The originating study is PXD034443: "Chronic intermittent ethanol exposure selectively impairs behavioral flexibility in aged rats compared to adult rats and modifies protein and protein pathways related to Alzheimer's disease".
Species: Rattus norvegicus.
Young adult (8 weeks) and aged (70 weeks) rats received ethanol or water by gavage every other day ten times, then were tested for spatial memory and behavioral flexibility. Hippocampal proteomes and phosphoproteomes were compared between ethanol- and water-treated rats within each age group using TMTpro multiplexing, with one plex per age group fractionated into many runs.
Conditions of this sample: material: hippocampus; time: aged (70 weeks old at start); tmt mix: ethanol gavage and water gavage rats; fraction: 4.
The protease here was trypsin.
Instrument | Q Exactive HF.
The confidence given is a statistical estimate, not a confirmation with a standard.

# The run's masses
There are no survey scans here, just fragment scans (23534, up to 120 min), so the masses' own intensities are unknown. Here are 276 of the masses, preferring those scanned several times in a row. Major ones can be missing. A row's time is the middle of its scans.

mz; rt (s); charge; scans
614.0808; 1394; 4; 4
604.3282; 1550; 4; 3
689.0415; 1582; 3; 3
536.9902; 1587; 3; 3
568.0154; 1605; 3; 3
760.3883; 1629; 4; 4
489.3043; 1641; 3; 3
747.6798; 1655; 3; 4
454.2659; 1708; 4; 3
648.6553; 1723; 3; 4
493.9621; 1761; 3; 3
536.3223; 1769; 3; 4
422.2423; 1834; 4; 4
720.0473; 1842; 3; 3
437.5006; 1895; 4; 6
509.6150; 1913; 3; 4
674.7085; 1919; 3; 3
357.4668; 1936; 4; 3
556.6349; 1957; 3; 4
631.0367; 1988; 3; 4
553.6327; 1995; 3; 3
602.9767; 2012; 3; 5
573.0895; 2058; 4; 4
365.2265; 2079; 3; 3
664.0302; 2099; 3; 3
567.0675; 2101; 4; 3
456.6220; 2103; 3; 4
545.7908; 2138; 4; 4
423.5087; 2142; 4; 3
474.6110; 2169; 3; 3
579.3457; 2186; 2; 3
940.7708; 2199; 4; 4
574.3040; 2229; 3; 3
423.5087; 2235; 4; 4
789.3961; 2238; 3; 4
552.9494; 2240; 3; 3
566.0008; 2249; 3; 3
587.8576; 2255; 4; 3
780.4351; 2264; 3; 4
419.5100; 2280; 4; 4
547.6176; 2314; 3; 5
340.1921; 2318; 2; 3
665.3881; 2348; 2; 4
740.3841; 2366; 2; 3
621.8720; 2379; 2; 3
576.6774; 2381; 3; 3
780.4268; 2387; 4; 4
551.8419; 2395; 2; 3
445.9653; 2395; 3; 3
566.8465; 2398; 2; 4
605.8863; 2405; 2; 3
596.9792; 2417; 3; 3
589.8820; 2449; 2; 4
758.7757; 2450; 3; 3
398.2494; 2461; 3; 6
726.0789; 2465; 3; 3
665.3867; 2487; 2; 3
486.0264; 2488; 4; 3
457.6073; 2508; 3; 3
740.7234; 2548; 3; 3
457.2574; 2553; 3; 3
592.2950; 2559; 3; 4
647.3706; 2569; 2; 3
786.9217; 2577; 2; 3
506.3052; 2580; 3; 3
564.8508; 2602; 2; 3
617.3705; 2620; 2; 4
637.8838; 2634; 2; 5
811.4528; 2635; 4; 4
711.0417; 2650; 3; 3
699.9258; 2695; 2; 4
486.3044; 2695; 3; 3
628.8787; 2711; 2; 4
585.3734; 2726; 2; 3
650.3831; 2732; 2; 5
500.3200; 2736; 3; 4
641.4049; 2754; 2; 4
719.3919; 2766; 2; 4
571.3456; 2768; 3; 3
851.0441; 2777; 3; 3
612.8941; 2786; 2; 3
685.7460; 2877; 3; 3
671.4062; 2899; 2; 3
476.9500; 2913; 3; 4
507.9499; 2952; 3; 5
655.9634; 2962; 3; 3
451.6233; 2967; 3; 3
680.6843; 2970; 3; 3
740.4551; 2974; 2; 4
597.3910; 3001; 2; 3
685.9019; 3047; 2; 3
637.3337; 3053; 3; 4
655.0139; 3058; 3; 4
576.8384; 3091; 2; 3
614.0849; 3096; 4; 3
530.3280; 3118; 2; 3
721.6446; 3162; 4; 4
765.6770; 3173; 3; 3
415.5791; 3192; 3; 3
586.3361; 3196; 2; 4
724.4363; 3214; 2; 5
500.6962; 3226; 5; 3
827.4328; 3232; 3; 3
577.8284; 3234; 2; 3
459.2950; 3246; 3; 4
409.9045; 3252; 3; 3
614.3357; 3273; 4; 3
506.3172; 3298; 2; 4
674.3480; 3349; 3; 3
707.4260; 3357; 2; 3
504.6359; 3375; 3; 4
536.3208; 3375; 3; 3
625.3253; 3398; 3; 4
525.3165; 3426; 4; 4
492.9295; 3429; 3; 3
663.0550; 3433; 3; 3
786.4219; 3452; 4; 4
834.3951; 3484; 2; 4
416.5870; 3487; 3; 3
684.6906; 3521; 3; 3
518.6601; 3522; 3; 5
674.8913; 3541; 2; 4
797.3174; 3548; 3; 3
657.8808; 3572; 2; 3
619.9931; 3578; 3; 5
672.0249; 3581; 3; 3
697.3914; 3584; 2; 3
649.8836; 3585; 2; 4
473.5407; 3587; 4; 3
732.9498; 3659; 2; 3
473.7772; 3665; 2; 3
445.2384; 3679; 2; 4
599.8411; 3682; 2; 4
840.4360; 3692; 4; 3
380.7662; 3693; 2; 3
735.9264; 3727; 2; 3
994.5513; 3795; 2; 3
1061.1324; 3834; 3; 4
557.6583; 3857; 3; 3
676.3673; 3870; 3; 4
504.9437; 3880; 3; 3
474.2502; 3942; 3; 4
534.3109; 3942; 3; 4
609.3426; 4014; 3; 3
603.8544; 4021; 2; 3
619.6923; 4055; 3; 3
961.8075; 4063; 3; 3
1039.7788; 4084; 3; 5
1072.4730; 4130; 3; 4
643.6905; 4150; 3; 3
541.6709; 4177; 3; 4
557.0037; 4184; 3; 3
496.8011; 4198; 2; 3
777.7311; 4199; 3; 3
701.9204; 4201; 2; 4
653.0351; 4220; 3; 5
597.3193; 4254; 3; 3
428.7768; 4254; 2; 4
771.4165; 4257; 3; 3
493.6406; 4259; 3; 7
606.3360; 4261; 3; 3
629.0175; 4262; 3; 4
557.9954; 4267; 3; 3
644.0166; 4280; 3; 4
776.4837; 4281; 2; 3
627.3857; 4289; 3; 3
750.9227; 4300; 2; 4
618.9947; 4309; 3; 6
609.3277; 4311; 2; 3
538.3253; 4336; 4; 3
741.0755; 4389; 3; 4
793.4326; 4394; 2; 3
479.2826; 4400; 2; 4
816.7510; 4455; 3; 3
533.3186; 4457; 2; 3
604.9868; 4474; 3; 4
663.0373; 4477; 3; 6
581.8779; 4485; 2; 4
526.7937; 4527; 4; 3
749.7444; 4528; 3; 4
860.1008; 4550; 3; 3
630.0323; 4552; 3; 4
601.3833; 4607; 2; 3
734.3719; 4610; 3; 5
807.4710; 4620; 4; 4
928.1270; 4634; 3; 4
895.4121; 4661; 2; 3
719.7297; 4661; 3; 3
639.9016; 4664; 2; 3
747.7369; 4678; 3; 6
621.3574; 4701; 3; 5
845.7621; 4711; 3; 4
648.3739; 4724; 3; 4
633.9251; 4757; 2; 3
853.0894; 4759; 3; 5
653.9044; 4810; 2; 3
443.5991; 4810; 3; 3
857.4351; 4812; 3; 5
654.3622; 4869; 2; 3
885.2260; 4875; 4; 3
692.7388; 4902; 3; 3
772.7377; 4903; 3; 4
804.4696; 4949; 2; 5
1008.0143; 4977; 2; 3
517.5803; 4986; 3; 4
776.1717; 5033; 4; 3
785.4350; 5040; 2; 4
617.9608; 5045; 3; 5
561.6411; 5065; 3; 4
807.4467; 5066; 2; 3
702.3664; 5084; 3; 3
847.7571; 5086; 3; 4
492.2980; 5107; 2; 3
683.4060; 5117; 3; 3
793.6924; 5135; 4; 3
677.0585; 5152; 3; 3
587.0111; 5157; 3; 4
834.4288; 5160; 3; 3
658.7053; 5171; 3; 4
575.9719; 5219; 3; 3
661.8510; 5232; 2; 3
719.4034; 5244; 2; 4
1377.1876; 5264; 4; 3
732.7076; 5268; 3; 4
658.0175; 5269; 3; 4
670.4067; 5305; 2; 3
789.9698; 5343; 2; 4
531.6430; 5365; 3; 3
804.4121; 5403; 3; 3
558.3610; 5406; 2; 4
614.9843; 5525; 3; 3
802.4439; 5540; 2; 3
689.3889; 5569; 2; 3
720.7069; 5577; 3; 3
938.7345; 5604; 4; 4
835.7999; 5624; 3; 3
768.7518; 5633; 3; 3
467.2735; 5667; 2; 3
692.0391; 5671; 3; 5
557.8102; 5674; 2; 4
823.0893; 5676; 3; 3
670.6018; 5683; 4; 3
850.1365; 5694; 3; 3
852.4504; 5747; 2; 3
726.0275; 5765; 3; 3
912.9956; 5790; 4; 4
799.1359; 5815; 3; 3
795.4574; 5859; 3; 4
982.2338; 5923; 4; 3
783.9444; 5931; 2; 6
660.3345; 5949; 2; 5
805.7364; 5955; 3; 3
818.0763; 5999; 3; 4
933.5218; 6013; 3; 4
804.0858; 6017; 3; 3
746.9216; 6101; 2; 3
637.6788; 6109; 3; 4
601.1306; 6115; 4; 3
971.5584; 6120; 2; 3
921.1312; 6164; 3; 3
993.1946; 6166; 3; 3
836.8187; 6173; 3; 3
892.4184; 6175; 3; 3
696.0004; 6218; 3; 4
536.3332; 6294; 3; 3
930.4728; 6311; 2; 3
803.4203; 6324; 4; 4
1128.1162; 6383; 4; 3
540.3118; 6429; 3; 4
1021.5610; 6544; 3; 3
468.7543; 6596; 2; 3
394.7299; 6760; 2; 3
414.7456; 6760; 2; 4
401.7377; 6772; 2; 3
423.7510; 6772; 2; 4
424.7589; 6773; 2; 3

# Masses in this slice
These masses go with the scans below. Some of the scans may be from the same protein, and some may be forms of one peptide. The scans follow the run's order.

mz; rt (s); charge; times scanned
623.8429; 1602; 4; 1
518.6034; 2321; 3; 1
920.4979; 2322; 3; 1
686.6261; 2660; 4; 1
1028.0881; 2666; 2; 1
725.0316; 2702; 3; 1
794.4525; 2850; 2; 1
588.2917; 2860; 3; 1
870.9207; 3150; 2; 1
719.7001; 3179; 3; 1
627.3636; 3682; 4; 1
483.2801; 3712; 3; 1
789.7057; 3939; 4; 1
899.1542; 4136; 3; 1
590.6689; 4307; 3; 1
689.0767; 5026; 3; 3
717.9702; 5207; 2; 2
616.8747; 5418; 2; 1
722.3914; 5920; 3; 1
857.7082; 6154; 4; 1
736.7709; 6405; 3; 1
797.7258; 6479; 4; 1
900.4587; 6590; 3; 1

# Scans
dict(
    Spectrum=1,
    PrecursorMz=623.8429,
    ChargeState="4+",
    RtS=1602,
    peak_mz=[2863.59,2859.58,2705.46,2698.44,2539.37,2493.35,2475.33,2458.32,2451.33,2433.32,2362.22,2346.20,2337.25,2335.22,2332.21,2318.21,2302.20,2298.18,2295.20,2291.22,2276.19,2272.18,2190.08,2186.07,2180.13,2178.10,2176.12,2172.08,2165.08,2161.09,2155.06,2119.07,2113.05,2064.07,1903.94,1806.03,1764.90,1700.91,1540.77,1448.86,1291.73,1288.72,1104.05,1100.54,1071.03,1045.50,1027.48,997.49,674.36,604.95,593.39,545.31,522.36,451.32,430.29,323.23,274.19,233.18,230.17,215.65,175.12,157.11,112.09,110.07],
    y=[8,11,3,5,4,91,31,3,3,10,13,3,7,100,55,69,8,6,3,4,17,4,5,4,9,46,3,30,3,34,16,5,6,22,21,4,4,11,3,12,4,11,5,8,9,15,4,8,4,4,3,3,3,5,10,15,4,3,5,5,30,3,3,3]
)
Annotated peaks: nothing assigned
First choice: unidentified

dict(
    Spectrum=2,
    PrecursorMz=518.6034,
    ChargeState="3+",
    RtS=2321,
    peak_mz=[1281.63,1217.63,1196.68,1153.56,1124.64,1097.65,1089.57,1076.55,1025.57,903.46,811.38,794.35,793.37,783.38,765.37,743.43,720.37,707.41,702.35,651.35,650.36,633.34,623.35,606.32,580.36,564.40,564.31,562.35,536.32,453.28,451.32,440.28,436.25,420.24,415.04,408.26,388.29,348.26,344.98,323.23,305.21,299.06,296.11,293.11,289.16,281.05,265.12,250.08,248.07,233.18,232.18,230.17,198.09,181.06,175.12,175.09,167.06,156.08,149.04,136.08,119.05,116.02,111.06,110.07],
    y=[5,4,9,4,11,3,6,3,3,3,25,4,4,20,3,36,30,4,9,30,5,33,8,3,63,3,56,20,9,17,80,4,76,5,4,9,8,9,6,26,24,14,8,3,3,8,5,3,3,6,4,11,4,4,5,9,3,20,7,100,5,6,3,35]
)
Annotated peaks: y(1) +K(tmtpro) (451.32) | y(2) +E (580.36) | y(3) +Y (743.43) | y(4) +C(cam) (903.46) | b(1) +(tmtpro)-M (436.25) | b(2) +Q (564.31) | b(3) +S (651.35) | b(4) +C(cam) (811.38) | y(2)-H2O (562.35) | b(3)-H2O (633.34) | b(4)-H2O (793.37) | b(4)-NH3 (794.35) | a(1) (408.26) | a(2) (536.32) | a(3) (623.35) | a(4) (783.38) | int(SC(cam)) (248.07) | int(YE-CO) (265.12) | int(YE) (293.11) | Imm-Y (136.08) | tag ion (305.21)
First choice: (tmtpro)-MQSC(cam)YEK(tmtpro) [high]
Source protein: Protein Niban 2 (Niban2, B4F7E8)

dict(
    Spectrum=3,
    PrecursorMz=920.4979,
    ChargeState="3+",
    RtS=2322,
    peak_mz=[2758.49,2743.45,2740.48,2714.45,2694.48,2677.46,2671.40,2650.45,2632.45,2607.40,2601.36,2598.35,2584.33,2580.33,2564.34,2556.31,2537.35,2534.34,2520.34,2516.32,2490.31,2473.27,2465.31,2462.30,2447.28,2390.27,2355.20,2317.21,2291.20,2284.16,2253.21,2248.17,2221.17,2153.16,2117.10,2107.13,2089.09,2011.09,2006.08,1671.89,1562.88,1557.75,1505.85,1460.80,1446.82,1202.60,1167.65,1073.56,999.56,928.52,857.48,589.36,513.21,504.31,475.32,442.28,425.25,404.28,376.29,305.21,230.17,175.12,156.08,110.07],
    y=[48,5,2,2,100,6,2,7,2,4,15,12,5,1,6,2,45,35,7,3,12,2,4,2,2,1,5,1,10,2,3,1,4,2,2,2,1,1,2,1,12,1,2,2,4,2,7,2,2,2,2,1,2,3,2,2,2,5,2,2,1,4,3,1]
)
Annotated peaks: y(1) +R (175.12) | y(4) +PAV (442.28) | y(9) (857.48) | y(10) +A (928.52) | y(11) +A (999.56) | y(13) +PA (1167.65) | y(16) +GPR(me2) (1505.85) | b(1) +(tmtpro)-V (404.28) | b(2) +A (475.32) | b(3) +N (589.36) | b(19)++ (1073.56) | y(4)-NH3 (425.25) | y(21)-CH4SO (2006.08) | y(22)-CH4SO (2107.13) | y(23)-CH4SO (2221.17) | b(13)-H2O (1671.89) | b(18)-CH4SO (2011.09) | b(20)-CH4SO (2153.16) | a(1) (376.29) | tag ion (305.21)
First choice: (tmtpro)-VANTSTQTM(ox)GPR(me2)PAAAATAATPAVR [very low]
Source protein: Polyadenylate-binding protein 1 (Pabpc1, Q9EPH8), if the peptide is right

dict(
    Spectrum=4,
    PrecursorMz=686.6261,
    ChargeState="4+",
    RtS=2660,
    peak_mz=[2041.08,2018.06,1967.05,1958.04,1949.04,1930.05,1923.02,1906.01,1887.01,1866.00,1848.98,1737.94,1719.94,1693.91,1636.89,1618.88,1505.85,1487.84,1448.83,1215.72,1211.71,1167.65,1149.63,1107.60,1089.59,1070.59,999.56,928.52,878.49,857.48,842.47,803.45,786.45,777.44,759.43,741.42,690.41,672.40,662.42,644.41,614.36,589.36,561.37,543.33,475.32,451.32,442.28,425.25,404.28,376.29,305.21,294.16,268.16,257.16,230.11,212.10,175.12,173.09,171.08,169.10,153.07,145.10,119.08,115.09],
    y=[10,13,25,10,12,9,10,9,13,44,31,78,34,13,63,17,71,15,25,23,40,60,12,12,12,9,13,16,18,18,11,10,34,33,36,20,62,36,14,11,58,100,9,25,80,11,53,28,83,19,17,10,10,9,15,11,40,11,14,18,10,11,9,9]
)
Annotated peaks: y(1) +R (175.12) | y(4) +PAV (442.28) | y(5) +T (543.33) | y(6) +A (614.36) | y(8) +TA (786.45) | y(9) +A (857.48) | y(10) +A (928.52) | y(11) +A (999.56) | y(12) +A (1070.59) | y(13) +P (1167.65) | y(15) +PR(me2) (1448.83) | y(16) +G (1505.85) | y(17) +M (1636.89) | y(18) +T (1737.94) | y(19) +Q (1866.00) | y(20) +T (1967.05) | b(1) +(tmtpro)-V (404.28) | b(2) +A (475.32) | b(3) +N (589.36) | b(4) +T (690.41) | b(5) +S (777.44) | b(6) +T (878.49) | b(8) +QT (1107.60) | b(16) (1887.01) | b(17) +A (1958.04) | y(2)-NH3 (257.16) | y(4)-NH3 (425.25) | y(13)-H2O (1149.63) | y(16)-H2O (1487.84) | y(17)-H2O (1618.88) | y(18)-H2O (1719.94) | y(19)-NH3 (1848.98) | y(20)-H2O (1949.04) | b(4)-H2O (672.40) | b(5)-H2O (759.43) | b(8)-H2O (1089.59) | b(18)-H2O (2041.08) | a(1) (376.29) | a(3) (561.37) | a(4) (662.42) | a(17) (1930.05) | int(AT-CO) (145.10) | int(PA) (169.10) | int(AT) (173.09) | int(TQ-H2O) (212.10) | int(TQ) (230.11) | int(PAV) (268.16) | tag ion (305.21)
First choice: (tmtpro)-VANTSTQTMGPR(me2)PAAAATAATPAVR [fairly high]
Source protein: Polyadenylate-binding protein 1 (Pabpc1, Q9EPH8)

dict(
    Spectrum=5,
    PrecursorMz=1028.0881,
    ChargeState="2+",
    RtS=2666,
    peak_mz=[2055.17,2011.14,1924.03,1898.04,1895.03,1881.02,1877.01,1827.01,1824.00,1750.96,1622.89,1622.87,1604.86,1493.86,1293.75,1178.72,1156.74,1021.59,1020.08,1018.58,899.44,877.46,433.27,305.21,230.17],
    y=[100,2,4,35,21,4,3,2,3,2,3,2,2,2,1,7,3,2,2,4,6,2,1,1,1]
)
Annotated peaks: nothing assigned
First choice: unknown

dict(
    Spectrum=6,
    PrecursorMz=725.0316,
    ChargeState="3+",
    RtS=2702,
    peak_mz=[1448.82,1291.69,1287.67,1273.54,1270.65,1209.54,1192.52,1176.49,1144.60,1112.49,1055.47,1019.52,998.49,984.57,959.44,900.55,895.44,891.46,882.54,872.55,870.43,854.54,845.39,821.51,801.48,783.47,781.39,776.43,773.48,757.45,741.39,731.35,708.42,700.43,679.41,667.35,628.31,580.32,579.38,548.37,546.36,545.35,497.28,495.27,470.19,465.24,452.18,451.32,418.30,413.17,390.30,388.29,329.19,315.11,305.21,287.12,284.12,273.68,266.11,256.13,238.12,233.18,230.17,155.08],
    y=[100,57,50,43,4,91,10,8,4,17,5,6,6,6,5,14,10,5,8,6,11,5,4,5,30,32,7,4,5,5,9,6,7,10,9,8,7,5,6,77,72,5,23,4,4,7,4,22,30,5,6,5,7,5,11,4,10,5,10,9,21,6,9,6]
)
Annotated peaks: y(3) +GPR (329.19) | y(5) +PA (497.28) | y(7) +SM(ox) (731.35) | y(8) +N (845.39) | y(9) +N (959.44) | y(11) +GC(cam) (1176.49) | y(12) +P (1273.54) | b(1) +(tmtpro)-I (418.30) | b(2) +Q (546.36) | b(4) +PG (700.43) | b(5) +T (801.48) | b(6) +V (900.55) | y(6)-CH4SO (580.32) | y(7)-CH4SO (667.35) | y(8)-CH4SO (781.39) | y(9)-CH4SO (895.44) | y(10)-CH4SO (1055.47) | y(11)-CH4SO (1112.49) | y(12)-CH4SO (1209.54) | b(5)-H2O (783.47) | b(6)-H2O (882.54) | a(1) (390.30) | a(5) (773.48) | a(6) (872.55) | int(PGT-H2O) (238.12) | int(PGT) (256.13) | int(PGC(cam)) (315.11) | tag ion (305.21)
First choice: (tmtpro)-IQPGTVPGC(cam)NNSM(ox)PAGPR [high]
Source protein: Phospholipid phosphatase-related protein type 4 (Plppr4, Q7TMB7)

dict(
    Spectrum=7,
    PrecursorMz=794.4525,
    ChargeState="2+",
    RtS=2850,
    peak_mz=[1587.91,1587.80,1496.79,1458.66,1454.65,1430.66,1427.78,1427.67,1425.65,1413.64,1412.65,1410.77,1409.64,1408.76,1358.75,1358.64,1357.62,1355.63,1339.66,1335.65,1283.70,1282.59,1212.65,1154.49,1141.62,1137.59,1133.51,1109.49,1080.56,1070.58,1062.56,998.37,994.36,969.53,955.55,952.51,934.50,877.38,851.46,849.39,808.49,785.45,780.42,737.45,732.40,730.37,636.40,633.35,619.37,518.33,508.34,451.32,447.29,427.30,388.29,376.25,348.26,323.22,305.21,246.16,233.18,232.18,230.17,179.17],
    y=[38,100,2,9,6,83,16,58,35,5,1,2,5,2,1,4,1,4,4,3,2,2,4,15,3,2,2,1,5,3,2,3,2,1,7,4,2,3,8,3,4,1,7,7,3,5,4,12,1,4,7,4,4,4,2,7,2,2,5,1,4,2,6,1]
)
Annotated peaks: y(1) +K(tmtpro) (451.32) | y(2) +G (508.34) | y(3) +Q (636.40) | y(4) +T (737.45) | y(5) +A (808.49) | y(6) +F (955.55) | y(7) +D (1070.58) | y(8) +A (1141.62) | y(9) +A (1212.65) | b(1) +(tmtpro)-A (376.25) | b(2) +A (447.29) | b(3) +A (518.33) | b(4) +D (633.35) | b(5) +F (780.42) | b(6) +A (851.46) | b(7) +T (952.51) | b(8) +Q (1080.56) | b(9) +G (1137.59) | y(3)-NH3 (619.37) | b(7)-H2O (934.50) | b(8)-H2O (1062.56) | a(1) (348.26) | precursor-H2O++ (785.45) | precursor (1587.91) | tag ion (305.21)
First choice: (tmtpro)-AAADFATQGK(tmtpro) [high]
Source protein: [F-actin]-monooxygenase MICAL1 (Mical1, D3ZBP4)

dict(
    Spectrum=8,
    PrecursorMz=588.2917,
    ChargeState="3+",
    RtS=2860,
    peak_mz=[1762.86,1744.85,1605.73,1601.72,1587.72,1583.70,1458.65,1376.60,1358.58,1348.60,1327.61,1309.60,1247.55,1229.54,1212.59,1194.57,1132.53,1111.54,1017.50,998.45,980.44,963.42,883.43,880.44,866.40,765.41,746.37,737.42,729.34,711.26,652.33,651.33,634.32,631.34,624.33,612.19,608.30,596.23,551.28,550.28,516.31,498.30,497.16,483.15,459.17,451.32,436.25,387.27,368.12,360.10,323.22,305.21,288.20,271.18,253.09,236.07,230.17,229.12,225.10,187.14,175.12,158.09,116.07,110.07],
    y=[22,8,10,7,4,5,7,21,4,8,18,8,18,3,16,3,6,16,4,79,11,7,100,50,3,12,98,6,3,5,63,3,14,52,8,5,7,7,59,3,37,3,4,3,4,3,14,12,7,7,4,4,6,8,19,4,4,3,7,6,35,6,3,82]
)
Annotated peaks: y(1) +R (175.12) | y(2) +I (288.20) | y(3) +V (387.27) | y(4) +E (516.31) | y(5) +D (631.34) | y(6) +D (746.37) | y(7) +H (883.43) | y(8) +D (998.45) | y(9) +I (1111.54) | y(10) +T (1212.59) | y(11) +D (1327.61) | b(1) +(tmtpro)-M (436.25) | b(2) +D (551.28) | b(3) +T (652.33) | b(4) +I (765.41) | b(5) +D (880.44) | b(6) +H (1017.50) | b(7) +D (1132.53) | b(8) +D (1247.55) | b(9) +E (1376.60) | y(1)-NH3 (158.09) | y(2)-NH3 (271.18) | y(4)-H2O (498.30) | y(6)-NH3 (729.34) | y(7)-NH3 (866.40) | y(8)-H2O (980.44) | y(10)-H2O (1194.57) | y(11)-H2O (1309.60) | b(3)-H2O (634.32) | b(8)-H2O (1229.54) | b(9)-H2O (1358.58) | a(3) (624.33) | a(4) (737.42) | a(9) (1348.60) | precursor (1762.86) | int(DH-CO) (225.10) | int(ID) (229.12) | int(DH) (253.09) | int(DDE) (360.10) | int(DHD) (368.12) | int(DDEV) (459.17) | int(DHDD) (483.15) | int(HDDE) (497.16) | Imm-H (110.07) | tag ion (305.21)
First choice: (tmtpro)-MDTIDHDDEVIR [high]
Source protein: ubiquitinyl hydrolase 1 (Usp9x, A0A0G2K2C7)

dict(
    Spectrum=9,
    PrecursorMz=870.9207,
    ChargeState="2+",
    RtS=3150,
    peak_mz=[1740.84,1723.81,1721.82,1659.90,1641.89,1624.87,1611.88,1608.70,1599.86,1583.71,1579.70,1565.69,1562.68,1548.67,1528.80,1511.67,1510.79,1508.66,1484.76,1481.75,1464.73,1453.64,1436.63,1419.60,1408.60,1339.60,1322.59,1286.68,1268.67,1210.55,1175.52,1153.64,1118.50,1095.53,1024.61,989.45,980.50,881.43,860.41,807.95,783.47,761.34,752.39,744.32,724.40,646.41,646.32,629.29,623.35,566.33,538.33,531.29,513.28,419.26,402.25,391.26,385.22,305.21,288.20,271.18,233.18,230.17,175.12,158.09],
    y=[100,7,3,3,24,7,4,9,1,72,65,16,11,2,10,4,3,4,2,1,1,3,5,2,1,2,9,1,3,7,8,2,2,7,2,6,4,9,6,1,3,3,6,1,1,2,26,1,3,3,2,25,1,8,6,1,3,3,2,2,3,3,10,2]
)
Annotated peaks: y(1) +R (175.12) | y(2) +L (288.20) | y(3) +N (402.25) | y(4) +E (531.29) | y(5) +D (646.32) | y(6) +D (761.34) | y(7) +V (860.41) | y(8) +E (989.45) | y(9) +E (1118.50) | y(10) +G (1175.52) | y(11) +F (1322.59) | b(1) +(tmtpro)-N (419.26) | b(2) +F (566.33) | b(3) +G (623.35) | b(4) +E (752.39) | b(5) +E (881.43) | b(6) +V (980.50) | b(7) +D (1095.53) | b(8) +D (1210.55) | b(9) +E (1339.60) | b(10) +N (1453.64) | y(1)-NH3 (158.09) | y(2)-NH3 (271.18) | y(3)-NH3 (385.22) | y(4)-H2O (513.28) | y(5)-NH3 (629.29) | y(6)-NH3 (744.32) | a(1) (391.26) | a(2) (538.33) | a(4) (724.40) | precursor (1740.84) | tag ion (305.21)
First choice: (tmtpro)-NFGEEVDDENLR [high]
Source protein: a variant or close relative of Polyadenylate-binding protein 1 (Pabpc1, Q9EPH8)

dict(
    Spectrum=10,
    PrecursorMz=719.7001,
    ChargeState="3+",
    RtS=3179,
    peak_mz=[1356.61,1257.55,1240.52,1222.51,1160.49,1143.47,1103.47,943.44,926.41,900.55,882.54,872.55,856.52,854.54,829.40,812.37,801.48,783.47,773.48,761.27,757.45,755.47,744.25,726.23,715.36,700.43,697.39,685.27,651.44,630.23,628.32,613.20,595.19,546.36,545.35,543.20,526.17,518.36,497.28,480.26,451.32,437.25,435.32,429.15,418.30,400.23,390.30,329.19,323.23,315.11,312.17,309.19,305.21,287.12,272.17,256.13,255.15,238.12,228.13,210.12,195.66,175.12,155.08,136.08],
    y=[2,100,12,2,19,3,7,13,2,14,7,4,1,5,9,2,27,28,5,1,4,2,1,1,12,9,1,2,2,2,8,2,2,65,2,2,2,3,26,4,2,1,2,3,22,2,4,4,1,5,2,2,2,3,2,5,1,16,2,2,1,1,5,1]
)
Compared with scan 6, the neutral mass is about 15.99 Da lighter. The peaks in common include scan 6's b(1), b(2), b(4), b(5), b(6), y(3) and y(5). Shifted by that mass: scan 6's y(7) to 715.36, y(8) to 829.40, y(9) to 943.44, y(11) to 1160.49, y(12) to 1257.55.
Annotated peaks: y(1) +R (175.12) | y(2) +P (272.17) | y(3) +G (329.19) | y(4) +A (400.23) | y(5) +P (497.28) | y(6) +M (628.32) | y(7) +S (715.36) | y(8) +N (829.40) | y(9) +N (943.44) | y(10) +C(cam) (1103.47) | y(11) +G (1160.49) | y(12) +P (1257.55) | y(13) +V (1356.61) | b(1) +(tmtpro)-I (418.30) | b(2) +Q (546.36) | b(4) +PG (700.43) | b(5) +T (801.48) | b(6) +V (900.55) | y(2)-NH3 (255.15) | y(3)-NH3 (312.17) | y(5)-NH3 (480.26) | y(8)-NH3 (812.37) | y(9)-NH3 (926.41) | y(11)-NH3 (1143.47) | y(12)-NH3 (1240.52) | b(5)-H2O (783.47) | b(6)-H2O (882.54) | a(1) (390.30) | a(2) (518.36) | a(5) (773.48) | a(6) (872.55) | int(PG) (155.08) | int(PGT-H2O) (238.12) | int(PGT) (256.13) | int(PGC(cam)) (315.11) | int(PGC(cam)N) (429.15) | int(PGC(cam)NN) (543.20) | int(PGC(cam)NNS) (630.23) | tag ion (305.21)
First choice: (tmtpro)-IQPGTVPGC(cam)NNSMPAGPR [high]
Source protein: Phospholipid phosphatase-related protein type 4 (Plppr4, Q7TMB7)

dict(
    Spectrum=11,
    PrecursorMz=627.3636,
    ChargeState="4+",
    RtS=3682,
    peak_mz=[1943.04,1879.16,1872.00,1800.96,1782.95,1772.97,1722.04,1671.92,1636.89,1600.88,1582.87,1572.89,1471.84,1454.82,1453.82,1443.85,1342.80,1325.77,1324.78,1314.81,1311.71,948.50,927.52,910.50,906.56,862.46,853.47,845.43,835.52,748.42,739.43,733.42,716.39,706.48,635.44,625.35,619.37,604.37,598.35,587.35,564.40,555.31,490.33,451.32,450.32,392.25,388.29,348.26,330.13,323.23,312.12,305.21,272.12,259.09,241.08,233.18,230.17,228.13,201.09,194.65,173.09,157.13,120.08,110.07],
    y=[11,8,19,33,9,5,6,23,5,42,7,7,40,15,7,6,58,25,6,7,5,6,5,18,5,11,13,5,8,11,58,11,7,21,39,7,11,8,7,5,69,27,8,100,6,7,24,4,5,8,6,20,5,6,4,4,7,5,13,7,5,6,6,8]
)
Annotated peaks: y(1) +K(tmtpro) (451.32) | y(2) +L (564.40) | y(3) +A (635.44) | y(4) +A (706.48) | y(5) +E (835.52) | y(6) +A (906.56) | b(1) +(tmtpro)-S (392.25) | b(2) +Y (555.31) | b(4) +AL (739.43) | b(5) +N (853.47) | b(6) +G (910.50) | b(7) +K(tmtpro) (1342.80) | b(8) +E (1471.84) | b(9) +E (1600.88) | b(10) +A (1671.92) | b(11) +E (1800.96) | b(12) +A (1872.00) | b(13) +A (1943.04) | b(7)-H2O (1324.78) | b(7)-NH3 (1325.77) | b(8)-H2O (1453.82) | b(8)-NH3 (1454.82) | b(9)-H2O (1582.87) | b(11)-H2O (1782.95) | a(3) (598.35) | a(7) (1314.81) | a(8) (1443.85) | a(9) (1572.89) | a(11) (1772.97) | int(EA-CO) (173.09) | int(EA) (201.09) | int(LN) (228.13) | int(EE-H2O) (241.08) | int(EE) (259.09) | int(AEA) (272.12) | int(EEA-H2O) (312.12) | int(EEA) (330.13) | int(GK(tmtpro)) (490.33) | int(NGK(tmtpro)) (604.37) | int(GK(tmtpro)E) (619.37) | int(NGK(tmtpro)E) (733.42) | int(GK(tmtpro)EE) (748.42) | tag ion (305.21)
First choice: (tmtpro)-SYALNGK(tmtpro)EEAEAALK(tmtpro) [high]
Source protein: Regulator of microtubule dynamics protein 3 (Rmdn3, Q66H15)

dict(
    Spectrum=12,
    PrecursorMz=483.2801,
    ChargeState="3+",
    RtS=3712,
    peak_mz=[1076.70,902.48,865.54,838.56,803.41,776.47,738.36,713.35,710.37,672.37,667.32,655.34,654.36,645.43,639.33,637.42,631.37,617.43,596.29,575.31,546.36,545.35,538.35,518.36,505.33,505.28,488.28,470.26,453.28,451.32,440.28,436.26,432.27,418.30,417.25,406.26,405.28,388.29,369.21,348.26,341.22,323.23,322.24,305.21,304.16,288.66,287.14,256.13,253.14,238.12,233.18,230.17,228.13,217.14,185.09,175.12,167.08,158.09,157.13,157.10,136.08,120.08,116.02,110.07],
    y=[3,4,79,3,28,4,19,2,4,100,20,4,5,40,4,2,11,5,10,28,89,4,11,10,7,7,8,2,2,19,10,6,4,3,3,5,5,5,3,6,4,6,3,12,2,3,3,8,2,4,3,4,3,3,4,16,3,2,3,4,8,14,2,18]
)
Annotated peaks: y(1) +R (175.12) | y(2) +E (304.16) | y(3) +I (417.25) | y(4) +A (488.28) | y(5) +S (575.31) | y(6) +P (672.37) | y(7) +M (803.41) | y(8) +V (902.48) | b(2) +(tmtpro)-QI (546.36) | b(3) +V (645.43) | b(4) +M (776.47) | y(1)-NH3 (158.09) | y(2)-NH3 (287.14) | y(6)-H2O (654.36) | y(6)-NH3 (655.34) | a(1) (405.28) | a(2) (518.36) | a(3) (617.43) | int(PS-CO) (157.10) | int(PS-H2O) (167.08) | int(PS) (185.09) | int(PSA-H2O) (238.12) | int(PSA) (256.13) | int(PSAI) (369.21) | tag ion (305.21)
First choice: (tmtpro)-QIVMPSAIER [high]
Source protein: ubiquitinyl hydrolase 1 (Usp9x, A0A0G2K2C7)

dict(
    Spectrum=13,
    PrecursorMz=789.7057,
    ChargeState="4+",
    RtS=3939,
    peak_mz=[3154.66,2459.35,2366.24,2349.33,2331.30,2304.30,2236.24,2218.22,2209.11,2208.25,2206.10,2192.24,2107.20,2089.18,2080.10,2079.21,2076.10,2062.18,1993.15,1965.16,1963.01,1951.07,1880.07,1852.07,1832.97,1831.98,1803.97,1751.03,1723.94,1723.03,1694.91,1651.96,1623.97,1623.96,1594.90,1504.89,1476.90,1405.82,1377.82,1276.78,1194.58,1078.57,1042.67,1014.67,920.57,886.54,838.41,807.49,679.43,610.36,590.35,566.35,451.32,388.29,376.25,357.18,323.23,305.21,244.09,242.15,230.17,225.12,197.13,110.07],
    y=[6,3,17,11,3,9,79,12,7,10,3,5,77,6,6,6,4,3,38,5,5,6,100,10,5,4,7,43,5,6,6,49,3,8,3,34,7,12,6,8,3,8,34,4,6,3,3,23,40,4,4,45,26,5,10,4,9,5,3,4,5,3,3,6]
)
Annotated peaks: y(1) +K(tmtpro) (451.32) | y(2) +D (566.35) | y(3) +L (679.43) | y(4) +Q (807.49) | y(5) +L (920.57) | b(1) +(tmtpro)-A (376.25) | b(3) +PH (610.36) | b(4) +K(tmtpro) (1042.67) | b(6) +PH (1276.78) | b(7) +E (1405.82) | b(8) +V (1504.89) | b(9) +F (1651.96) | b(10) +V (1751.03) | b(11) +E (1880.07) | b(12) +L (1993.15) | b(13) +N (2107.20) | b(14) +E (2236.24) | b(15) +L (2349.33) | b(13)-H2O (2089.18) | b(14)-H2O (2218.22) | b(15)-H2O (2331.30) | b(16)-H2O (2459.35) | a(4) (1014.67) | a(7) (1377.82) | a(8) (1476.90) | a(9) (1623.96) | a(10) (1723.03) | a(11) (1852.07) | a(12) (1965.16) | a(13) (2079.21) | a(14) (2208.25) | int(LQ) (242.15) | int(NE) (244.09) | int(ELN) (357.18) | Imm-H (110.07) | tag ion (305.21)
First choice: (tmtpro)-APHK(tmtpro)PHEVFVELNELQLDK(tmtpro) [high]
Source protein: Anion exchange protein 2 (Slc4a2, P23347)

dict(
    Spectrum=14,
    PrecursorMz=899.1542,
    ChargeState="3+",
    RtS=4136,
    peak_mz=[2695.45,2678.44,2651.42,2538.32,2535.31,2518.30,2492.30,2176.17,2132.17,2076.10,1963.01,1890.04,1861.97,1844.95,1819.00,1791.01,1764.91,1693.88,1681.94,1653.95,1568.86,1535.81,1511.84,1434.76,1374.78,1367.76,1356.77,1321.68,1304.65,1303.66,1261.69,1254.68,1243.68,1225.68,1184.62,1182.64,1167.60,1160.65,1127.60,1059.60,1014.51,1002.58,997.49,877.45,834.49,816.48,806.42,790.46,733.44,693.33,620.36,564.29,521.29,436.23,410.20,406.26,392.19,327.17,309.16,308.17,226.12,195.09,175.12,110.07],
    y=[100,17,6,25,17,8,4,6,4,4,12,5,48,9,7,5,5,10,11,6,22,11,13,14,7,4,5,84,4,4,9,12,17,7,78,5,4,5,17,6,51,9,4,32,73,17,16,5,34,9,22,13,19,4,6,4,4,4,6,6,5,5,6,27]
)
Annotated peaks: y(1) +R (175.12) | y(4) +GGF (436.23) | y(5) +Q (564.29) | y(6) +E (693.33) | y(7) +L (806.42) | y(8) +A (877.45) | y(9) +H (1014.51) | y(10) +L (1127.60) | y(11) +G (1184.62) | y(12) +H (1321.68) | y(13) +I (1434.76) | y(14) +T (1535.81) | y(16) +GT (1693.88) | y(17) +A (1764.91) | y(18) +P (1861.97) | y(19) +T (1963.01) | y(20) +L (2076.10) | b(1) +(tmtpro)-T (406.26) | b(2) +D (521.29) | b(3) +V (620.36) | b(4) +L (733.44) | b(5) +T (834.49) | b(7) +PA (1002.58) | b(8) +G (1059.60) | b(9) +T (1160.65) | b(10) +T (1261.69) | b(11) +I (1374.78) | b(12) +H (1511.84) | b(13) +G (1568.86) | b(14) +L (1681.94) | b(15) +H (1819.00) | b(16) +A (1890.04) | b(18) +LE (2132.17) | y(9)-NH3 (997.49) | y(11)-NH3 (1167.60) | y(12)-H2O (1303.66) | y(12)-NH3 (1304.65) | y(18)-NH3 (1844.95) | b(5)-H2O (816.48) | b(10)-H2O (1243.68) | b(11)-H2O (1356.77) | a(14) (1653.95) | a(15) (1791.01) | precursor (2695.45) | int(HG) (195.09) | int(PAG) (226.12) | int(IHG) (308.17) | int(TPAG) (327.17) | Imm-H (110.07)
First choice: (tmtpro)-TDVLTPAGTTIHGLHALEQGGFR [high]
Source protein: Pyrroline-5-carboxylate reductase 3 (Pycr3, A0A8I5Y6S6)

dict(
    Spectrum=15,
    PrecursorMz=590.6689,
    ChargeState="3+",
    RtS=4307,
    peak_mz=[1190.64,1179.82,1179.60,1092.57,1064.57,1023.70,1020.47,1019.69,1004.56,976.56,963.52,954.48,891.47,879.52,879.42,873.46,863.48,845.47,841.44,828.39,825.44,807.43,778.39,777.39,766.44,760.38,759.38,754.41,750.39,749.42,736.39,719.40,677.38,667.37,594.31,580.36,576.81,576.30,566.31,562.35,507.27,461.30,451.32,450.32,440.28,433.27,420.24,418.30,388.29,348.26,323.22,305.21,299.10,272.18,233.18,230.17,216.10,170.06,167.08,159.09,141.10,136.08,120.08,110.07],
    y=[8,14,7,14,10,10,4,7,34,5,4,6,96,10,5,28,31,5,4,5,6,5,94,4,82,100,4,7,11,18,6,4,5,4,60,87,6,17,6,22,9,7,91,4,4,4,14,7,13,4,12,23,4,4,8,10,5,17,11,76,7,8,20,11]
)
Annotated peaks: y(1) +K(tmtpro) (451.32) | y(2) +E (580.36) | y(3) +W (766.44) | y(4) +I (879.52) | b(1) +(tmtpro)-D (420.24) | b(2) +S (507.27) | b(3) +S (594.31) | b(5) +PS (778.39) | b(6) +L (891.47) | b(7) +I (1004.56) | b(8) +W (1190.64) | y(2)-H2O (562.35) | y(3)-NH3 (749.42) | y(9)-NH3++ (667.37) | b(3)-H2O (576.30) | b(5)-H2O (760.38) | b(6)-H2O (873.46) | a(3) (566.31) | a(5) (750.39) | a(6) (863.48) | a(7) (976.56) | Imm-W (159.09) | tag ion (305.21)
First choice: (tmtpro)-DSSPSLIWEK(tmtpro) [high]
Source protein: Formin 2 (Fmn2, A0A8I6AUE2)

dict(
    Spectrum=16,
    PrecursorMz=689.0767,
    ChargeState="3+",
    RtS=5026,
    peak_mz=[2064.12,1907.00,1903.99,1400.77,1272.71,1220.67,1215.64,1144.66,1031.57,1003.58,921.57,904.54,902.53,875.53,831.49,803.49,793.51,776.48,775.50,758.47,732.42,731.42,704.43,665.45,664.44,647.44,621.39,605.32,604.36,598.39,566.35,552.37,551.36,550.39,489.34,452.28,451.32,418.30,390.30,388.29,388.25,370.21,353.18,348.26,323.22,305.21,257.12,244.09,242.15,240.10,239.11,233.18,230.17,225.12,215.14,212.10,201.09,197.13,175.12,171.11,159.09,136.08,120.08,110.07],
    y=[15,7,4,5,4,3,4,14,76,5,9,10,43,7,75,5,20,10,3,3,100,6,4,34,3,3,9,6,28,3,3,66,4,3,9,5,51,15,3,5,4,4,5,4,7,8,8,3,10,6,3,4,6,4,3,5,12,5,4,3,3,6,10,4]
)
Annotated peaks: y(1) +K(tmtpro) (451.32) | y(2) +T (552.37) | y(3) +L (665.45) | y(4) +Q (793.51) | y(5) +Q (921.57) | b(1) +(tmtpro)-L (418.30) | b(2) +A (489.34) | b(3) +D (604.36) | b(4) +Q (732.42) | b(5) +V (831.49) | b(6) +A (902.53) | b(7) +E (1031.57) | b(8) +I (1144.66) | b(9) +Q (1272.71) | b(10) +Q (1400.77) | y(3)-H2O (647.44) | y(4)-H2O (775.50) | y(4)-NH3 (776.48) | y(4)-H2O++ (388.25) | y(5)-NH3 (904.54) | y(5)-H2O++ (452.28) | a(1) (390.30) | a(4) (704.43) | a(5) (803.49) | a(7) (1003.58) | int(VA) (171.11) | int(LT-H2O) (197.13) | int(AE) (201.09) | int(LT) (215.14) | int(IQ) (242.15) | int(DQ) (244.09) | int(QQ) (257.12) | int(IQQ) (370.21) | tag ion (305.21)
First choice: (tmtpro)-LADQVAEIQQLTK(tmtpro) [high]
Source protein: Rho guanine nucleotide exchange factor 10-like protein (Arhgef10l, M0RBM9)

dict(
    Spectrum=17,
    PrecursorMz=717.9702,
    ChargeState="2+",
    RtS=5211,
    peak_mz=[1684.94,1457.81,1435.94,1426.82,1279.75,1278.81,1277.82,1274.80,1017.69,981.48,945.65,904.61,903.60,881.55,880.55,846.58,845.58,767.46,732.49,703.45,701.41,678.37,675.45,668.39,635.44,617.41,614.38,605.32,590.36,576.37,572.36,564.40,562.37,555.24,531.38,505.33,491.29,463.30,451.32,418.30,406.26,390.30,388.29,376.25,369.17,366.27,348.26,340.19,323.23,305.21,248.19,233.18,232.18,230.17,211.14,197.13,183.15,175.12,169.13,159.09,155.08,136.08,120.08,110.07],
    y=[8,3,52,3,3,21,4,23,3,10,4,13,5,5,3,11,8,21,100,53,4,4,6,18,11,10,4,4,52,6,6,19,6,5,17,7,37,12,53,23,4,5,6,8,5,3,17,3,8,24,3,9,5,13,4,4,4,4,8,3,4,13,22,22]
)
Annotated peaks: y(1) +K(tmtpro) (451.32) | y(2) +L (564.40) | y(3) +A (635.44) | y(4) +P (732.49) | y(5) +I (845.58) | b(1) +(tmtpro)-W (491.29) | b(2) +V (590.36) | b(3) +I (703.45) | b(2)-H2O (572.36) | a(1) (463.30) | a(2) (562.37) | a(3) (675.45) | int(IP-CO) (183.15) | int(IP) (211.14) | Imm-W (159.09) | tag ion (305.21)
First choice: (tmtpro)-WVIPALK(tmtpro) [high]
Source protein: ubiquitinyl hydrolase 1 (Usp9x, A0A0G2K2C7)

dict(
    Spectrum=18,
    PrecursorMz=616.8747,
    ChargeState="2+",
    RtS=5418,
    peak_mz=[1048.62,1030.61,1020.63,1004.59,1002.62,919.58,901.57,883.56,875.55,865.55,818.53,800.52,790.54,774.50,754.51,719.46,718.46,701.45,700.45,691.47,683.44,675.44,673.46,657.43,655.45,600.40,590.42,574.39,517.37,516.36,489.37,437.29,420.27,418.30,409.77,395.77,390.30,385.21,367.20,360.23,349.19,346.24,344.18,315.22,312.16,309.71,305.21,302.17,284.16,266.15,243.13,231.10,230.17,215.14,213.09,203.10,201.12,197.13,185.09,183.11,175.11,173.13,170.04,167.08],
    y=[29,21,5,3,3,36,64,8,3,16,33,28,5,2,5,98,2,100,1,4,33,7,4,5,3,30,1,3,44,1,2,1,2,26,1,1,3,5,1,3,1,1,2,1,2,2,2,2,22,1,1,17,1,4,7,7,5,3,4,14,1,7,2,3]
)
Annotated peaks: nothing assigned
First choice: not identified

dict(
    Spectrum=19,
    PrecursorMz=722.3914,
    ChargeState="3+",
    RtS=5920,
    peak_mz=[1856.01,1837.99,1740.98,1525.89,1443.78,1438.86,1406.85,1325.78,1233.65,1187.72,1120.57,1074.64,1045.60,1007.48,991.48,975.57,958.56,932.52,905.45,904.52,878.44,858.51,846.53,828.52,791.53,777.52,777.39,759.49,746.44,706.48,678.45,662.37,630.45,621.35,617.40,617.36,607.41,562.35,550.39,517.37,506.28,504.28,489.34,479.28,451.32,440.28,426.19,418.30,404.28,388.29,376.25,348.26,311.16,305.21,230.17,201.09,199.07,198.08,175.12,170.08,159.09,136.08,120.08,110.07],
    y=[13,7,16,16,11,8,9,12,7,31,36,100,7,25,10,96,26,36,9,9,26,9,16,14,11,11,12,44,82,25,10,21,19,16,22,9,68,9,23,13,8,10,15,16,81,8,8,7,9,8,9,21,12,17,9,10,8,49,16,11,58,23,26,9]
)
Annotated peaks: y(1) +R (175.12) | y(4) +SLM (506.28) | y(6) +GV (662.37) | y(7) +D (777.39) | y(8) +T (878.44) | y(9) +E (1007.48) | y(10) +L (1120.57) | y(11) +I (1233.65) | b(1) +(tmtpro)-A (376.25) | b(2) +L (489.34) | b(3) +Q (617.40) | b(4) +E (746.44) | b(5) +W (932.52) | b(6) +I (1045.60) | a(1) (348.26) | a(5) (904.52) | Imm-W (159.09) | tag ion (305.21)
First choice: (tmtpro)-ALQEWILETDGVSLMR [high]
Source protein: DNA-directed RNA polymerase subunit (Polr2a, D4A5A6)

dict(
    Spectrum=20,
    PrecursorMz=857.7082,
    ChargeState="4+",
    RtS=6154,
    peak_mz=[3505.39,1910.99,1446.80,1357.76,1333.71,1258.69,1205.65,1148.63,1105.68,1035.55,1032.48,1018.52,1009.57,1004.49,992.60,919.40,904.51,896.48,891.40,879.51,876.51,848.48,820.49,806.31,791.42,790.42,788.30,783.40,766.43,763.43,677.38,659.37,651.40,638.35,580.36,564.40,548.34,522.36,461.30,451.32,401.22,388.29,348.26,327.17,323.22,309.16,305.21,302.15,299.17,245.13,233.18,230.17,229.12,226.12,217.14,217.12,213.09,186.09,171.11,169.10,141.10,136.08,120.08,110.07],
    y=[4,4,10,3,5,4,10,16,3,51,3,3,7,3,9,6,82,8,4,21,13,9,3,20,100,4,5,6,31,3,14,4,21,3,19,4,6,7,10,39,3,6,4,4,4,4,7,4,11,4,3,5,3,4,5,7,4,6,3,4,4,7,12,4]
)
Annotated peaks: y(1) +K(tmtpro) (451.32) | y(2) +E (580.36) | y(3) +A (651.40) | y(4) +D (766.43) | y(5) +L (879.51) | y(6) +L (992.60) | y(7) +L (1105.68) | y(15) (1910.99) | b(2) +(tmtpro)-GV (461.30) | b(3) +S (548.34) | b(4) +E (677.38) | b(5) +N (791.42) | b(6) +I (904.51) | b(7) +M (1035.55) | b(8) +L (1148.63) | b(9) +G (1205.65) | b(10) +Q (1333.71) | b(11) +L (1446.80) | b(4)-H2O (659.37) | b(7)-NH3 (1018.52) | a(5) (763.43) | a(6) (876.51) | int(AP-CO) (141.10) | int(AP) (169.10) | int(LG) (171.11) | int(GQ) (186.09) | int(IM-CO) (217.14) | int(PAG) (226.12) | int(DL) (229.12) | int(IM) (245.13) | int(LGQ) (299.17) | int(MLG) (302.15) | int(PAGT) (327.17) | Imm-F (120.08) | tag ion (305.21)
First choice: (tmtpro)-GVSENIMLGQLAPAGTGC(cam)FDLLLDAEK(tmtpro) [high]
Source protein: DNA-directed RNA polymerase subunit (Polr2a, D4A5A6)

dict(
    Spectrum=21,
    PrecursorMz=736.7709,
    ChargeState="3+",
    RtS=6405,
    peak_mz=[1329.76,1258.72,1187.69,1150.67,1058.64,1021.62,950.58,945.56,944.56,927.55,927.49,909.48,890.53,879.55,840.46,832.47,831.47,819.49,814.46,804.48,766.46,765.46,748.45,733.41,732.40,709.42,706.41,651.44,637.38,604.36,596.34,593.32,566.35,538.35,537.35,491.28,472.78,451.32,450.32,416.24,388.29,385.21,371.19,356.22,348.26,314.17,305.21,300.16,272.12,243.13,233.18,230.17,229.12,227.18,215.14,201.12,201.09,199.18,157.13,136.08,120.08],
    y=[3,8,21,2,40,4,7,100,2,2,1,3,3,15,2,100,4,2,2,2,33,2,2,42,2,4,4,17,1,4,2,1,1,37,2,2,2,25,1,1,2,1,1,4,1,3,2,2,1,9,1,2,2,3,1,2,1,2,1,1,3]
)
Annotated peaks: y(1) +K(tmtpro) (451.32) | y(2) +S (538.35) | y(3) +L (651.44) | y(4) +D (766.46) | y(5) +I (879.55) | y(6) +A (950.58) | y(7) +A (1021.62) | y(8) +E (1150.67) | b(2) +(tmtpro)-GE (491.28) | b(3) +L (604.36) | b(4) +E (733.41) | b(5) +V (832.47) | b(6) +L (945.56) | b(7) +L (1058.64) | b(8) +E (1187.69) | b(9) +A (1258.72) | b(10) +A (1329.76) | y(4)-H2O (748.45) | b(5)-H2O (814.46) | b(6)-H2O (927.55) | a(5) (804.48) | int(LL-CO) (199.18) | int(EA) (201.09) | int(LS) (201.12) | int(EL-CO) (215.14) | int(LL) (227.18) | int(EV) (229.12) | int(EL) (243.13) | int(EAA) (272.12) | int(AID) (300.16) | int(LEA) (314.17) | int(LLE) (356.22) | int(AAID) (371.19) | int(LEAA) (385.21) | tag ion (305.21)
First choice: (tmtpro)-GELEVLLEAAIDLSK(tmtpro) [high]
Source protein: ubiquitinyl hydrolase 1 (Usp9x, A0A0G2K2C7)

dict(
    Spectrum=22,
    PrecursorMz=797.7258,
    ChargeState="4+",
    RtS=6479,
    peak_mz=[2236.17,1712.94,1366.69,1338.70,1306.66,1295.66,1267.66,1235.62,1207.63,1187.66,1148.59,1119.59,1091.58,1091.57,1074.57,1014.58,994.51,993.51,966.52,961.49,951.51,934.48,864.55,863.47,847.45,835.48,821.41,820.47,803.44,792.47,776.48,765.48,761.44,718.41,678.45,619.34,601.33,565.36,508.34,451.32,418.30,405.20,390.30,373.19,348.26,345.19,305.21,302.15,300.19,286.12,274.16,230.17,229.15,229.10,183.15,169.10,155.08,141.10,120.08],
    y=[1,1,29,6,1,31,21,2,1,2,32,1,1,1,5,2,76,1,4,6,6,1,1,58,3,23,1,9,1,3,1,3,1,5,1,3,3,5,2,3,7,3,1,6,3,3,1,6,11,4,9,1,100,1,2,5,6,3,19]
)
Annotated peaks: y(1) +K(tmtpro) (451.32) | y(2) +G (508.34) | y(3) +G (565.36) | y(4) +L (678.45) | y(5) +S (765.48) | y(6) +V (864.55) | b(3) +(tmtpro)-DQA (619.34) | b(4) +V (718.41) | b(5) +E (847.45) | b(6) +N (961.49) | b(7) +I (1074.57) | b(8) +L (1187.66) | tag ion (305.21)
First choice: (tmtpro)-DQAVENILLSPLVVASSLGLVSLGGK(tmtpro) [fairly high]
Source protein: Serpin H1 (Serpinh1, P29457)

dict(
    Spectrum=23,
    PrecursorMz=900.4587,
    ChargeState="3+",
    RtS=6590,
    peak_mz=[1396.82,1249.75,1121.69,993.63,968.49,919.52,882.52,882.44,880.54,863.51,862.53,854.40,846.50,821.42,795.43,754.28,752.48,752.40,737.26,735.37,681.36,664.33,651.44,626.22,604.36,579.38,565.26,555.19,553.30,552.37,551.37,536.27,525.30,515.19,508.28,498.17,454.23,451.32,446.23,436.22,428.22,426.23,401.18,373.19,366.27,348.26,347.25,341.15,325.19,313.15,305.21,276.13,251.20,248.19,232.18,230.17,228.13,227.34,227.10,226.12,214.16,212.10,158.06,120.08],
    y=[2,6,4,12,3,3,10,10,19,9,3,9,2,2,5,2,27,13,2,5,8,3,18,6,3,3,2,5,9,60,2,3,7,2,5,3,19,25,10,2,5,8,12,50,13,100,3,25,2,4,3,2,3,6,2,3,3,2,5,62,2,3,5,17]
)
Annotated peaks: nothing assigned
First choice: no peptide assigned

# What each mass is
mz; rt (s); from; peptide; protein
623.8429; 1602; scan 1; unknown; -
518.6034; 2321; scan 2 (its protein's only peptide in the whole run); (tmtpro)-MQSC(cam)YEK(tmtpro); Niban2 (rests on one peptide)
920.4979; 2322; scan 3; (tmtpro)-VANTSTQTM(ox)GPR(me2)PAAAATAATPAVR (only a guess); Pabpc1, if the peptide is right
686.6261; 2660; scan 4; (tmtpro)-VANTSTQTMGPR(me2)PAAAATAATPAVR; Pabpc1
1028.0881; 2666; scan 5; unknown; -
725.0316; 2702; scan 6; (tmtpro)-IQPGTVPGC(cam)NNSM(ox)PAGPR; Plppr4
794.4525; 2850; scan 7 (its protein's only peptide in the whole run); (tmtpro)-AAADFATQGK(tmtpro); Mical1 (rests on one peptide)
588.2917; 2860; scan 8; (tmtpro)-MDTIDHDDEVIR; Usp9x
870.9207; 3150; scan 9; (tmtpro)-NFGEEVDDENLR; a variant or close relative of Pabpc1
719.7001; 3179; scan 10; (tmtpro)-IQPGTVPGC(cam)NNSMPAGPR; Plppr4
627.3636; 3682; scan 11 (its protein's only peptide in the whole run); (tmtpro)-SYALNGK(tmtpro)EEAEAALK(tmtpro); Rmdn3 (rests on one peptide)
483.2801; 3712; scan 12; (tmtpro)-QIVMPSAIER; Usp9x
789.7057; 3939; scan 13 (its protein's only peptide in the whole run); (tmtpro)-APHK(tmtpro)PHEVFVELNELQLDK(tmtpro); Slc4a2 (rests on one peptide)
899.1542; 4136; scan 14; (tmtpro)-TDVLTPAGTTIHGLHALEQGGFR; Pycr3
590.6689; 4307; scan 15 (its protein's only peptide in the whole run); (tmtpro)-DSSPSLIWEK(tmtpro); Fmn2 (rests on one peptide)
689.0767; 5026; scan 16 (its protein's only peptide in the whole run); (tmtpro)-LADQVAEIQQLTK(tmtpro); Arhgef10l (rests on one peptide)
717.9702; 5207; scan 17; (tmtpro)-WVIPALK(tmtpro); Usp9x
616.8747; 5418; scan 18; unknown; -
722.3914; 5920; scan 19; (tmtpro)-ALQEWILETDGVSLMR; Polr2a
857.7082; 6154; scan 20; (tmtpro)-GVSENIMLGQLAPAGTGC(cam)FDLLLDAEK(tmtpro); Polr2a
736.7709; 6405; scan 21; (tmtpro)-GELEVLLEAAIDLSK(tmtpro); Usp9x
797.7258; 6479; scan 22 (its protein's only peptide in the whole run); (tmtpro)-DQAVENILLSPLVVASSLGLVSLGGK(tmtpro); Serpinh1 (rests on one peptide)
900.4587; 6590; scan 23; unknown; -

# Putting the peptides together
- Scans 4 and 9: 2 peptides of Polyadenylate-binding protein 1 (Pabpc1, Q9EPH8) or of its close relatives. Scan 3 may belong here too.
- Scans 8, 12, 17 and 21: 4 peptides of ubiquitinyl hydrolase 1 (Usp9x, A0A0G2K2C7). These scans cover residues 92-106, 565-571, 1961-1972 and 1985-1994 of its 2559 residues.
- Scans 19 and 20: 2 peptides of DNA-directed RNA polymerase subunit (Polr2a, D4A5A6). These scans cover residues 1330-1345 and 1453-1479 of its 1970 residues.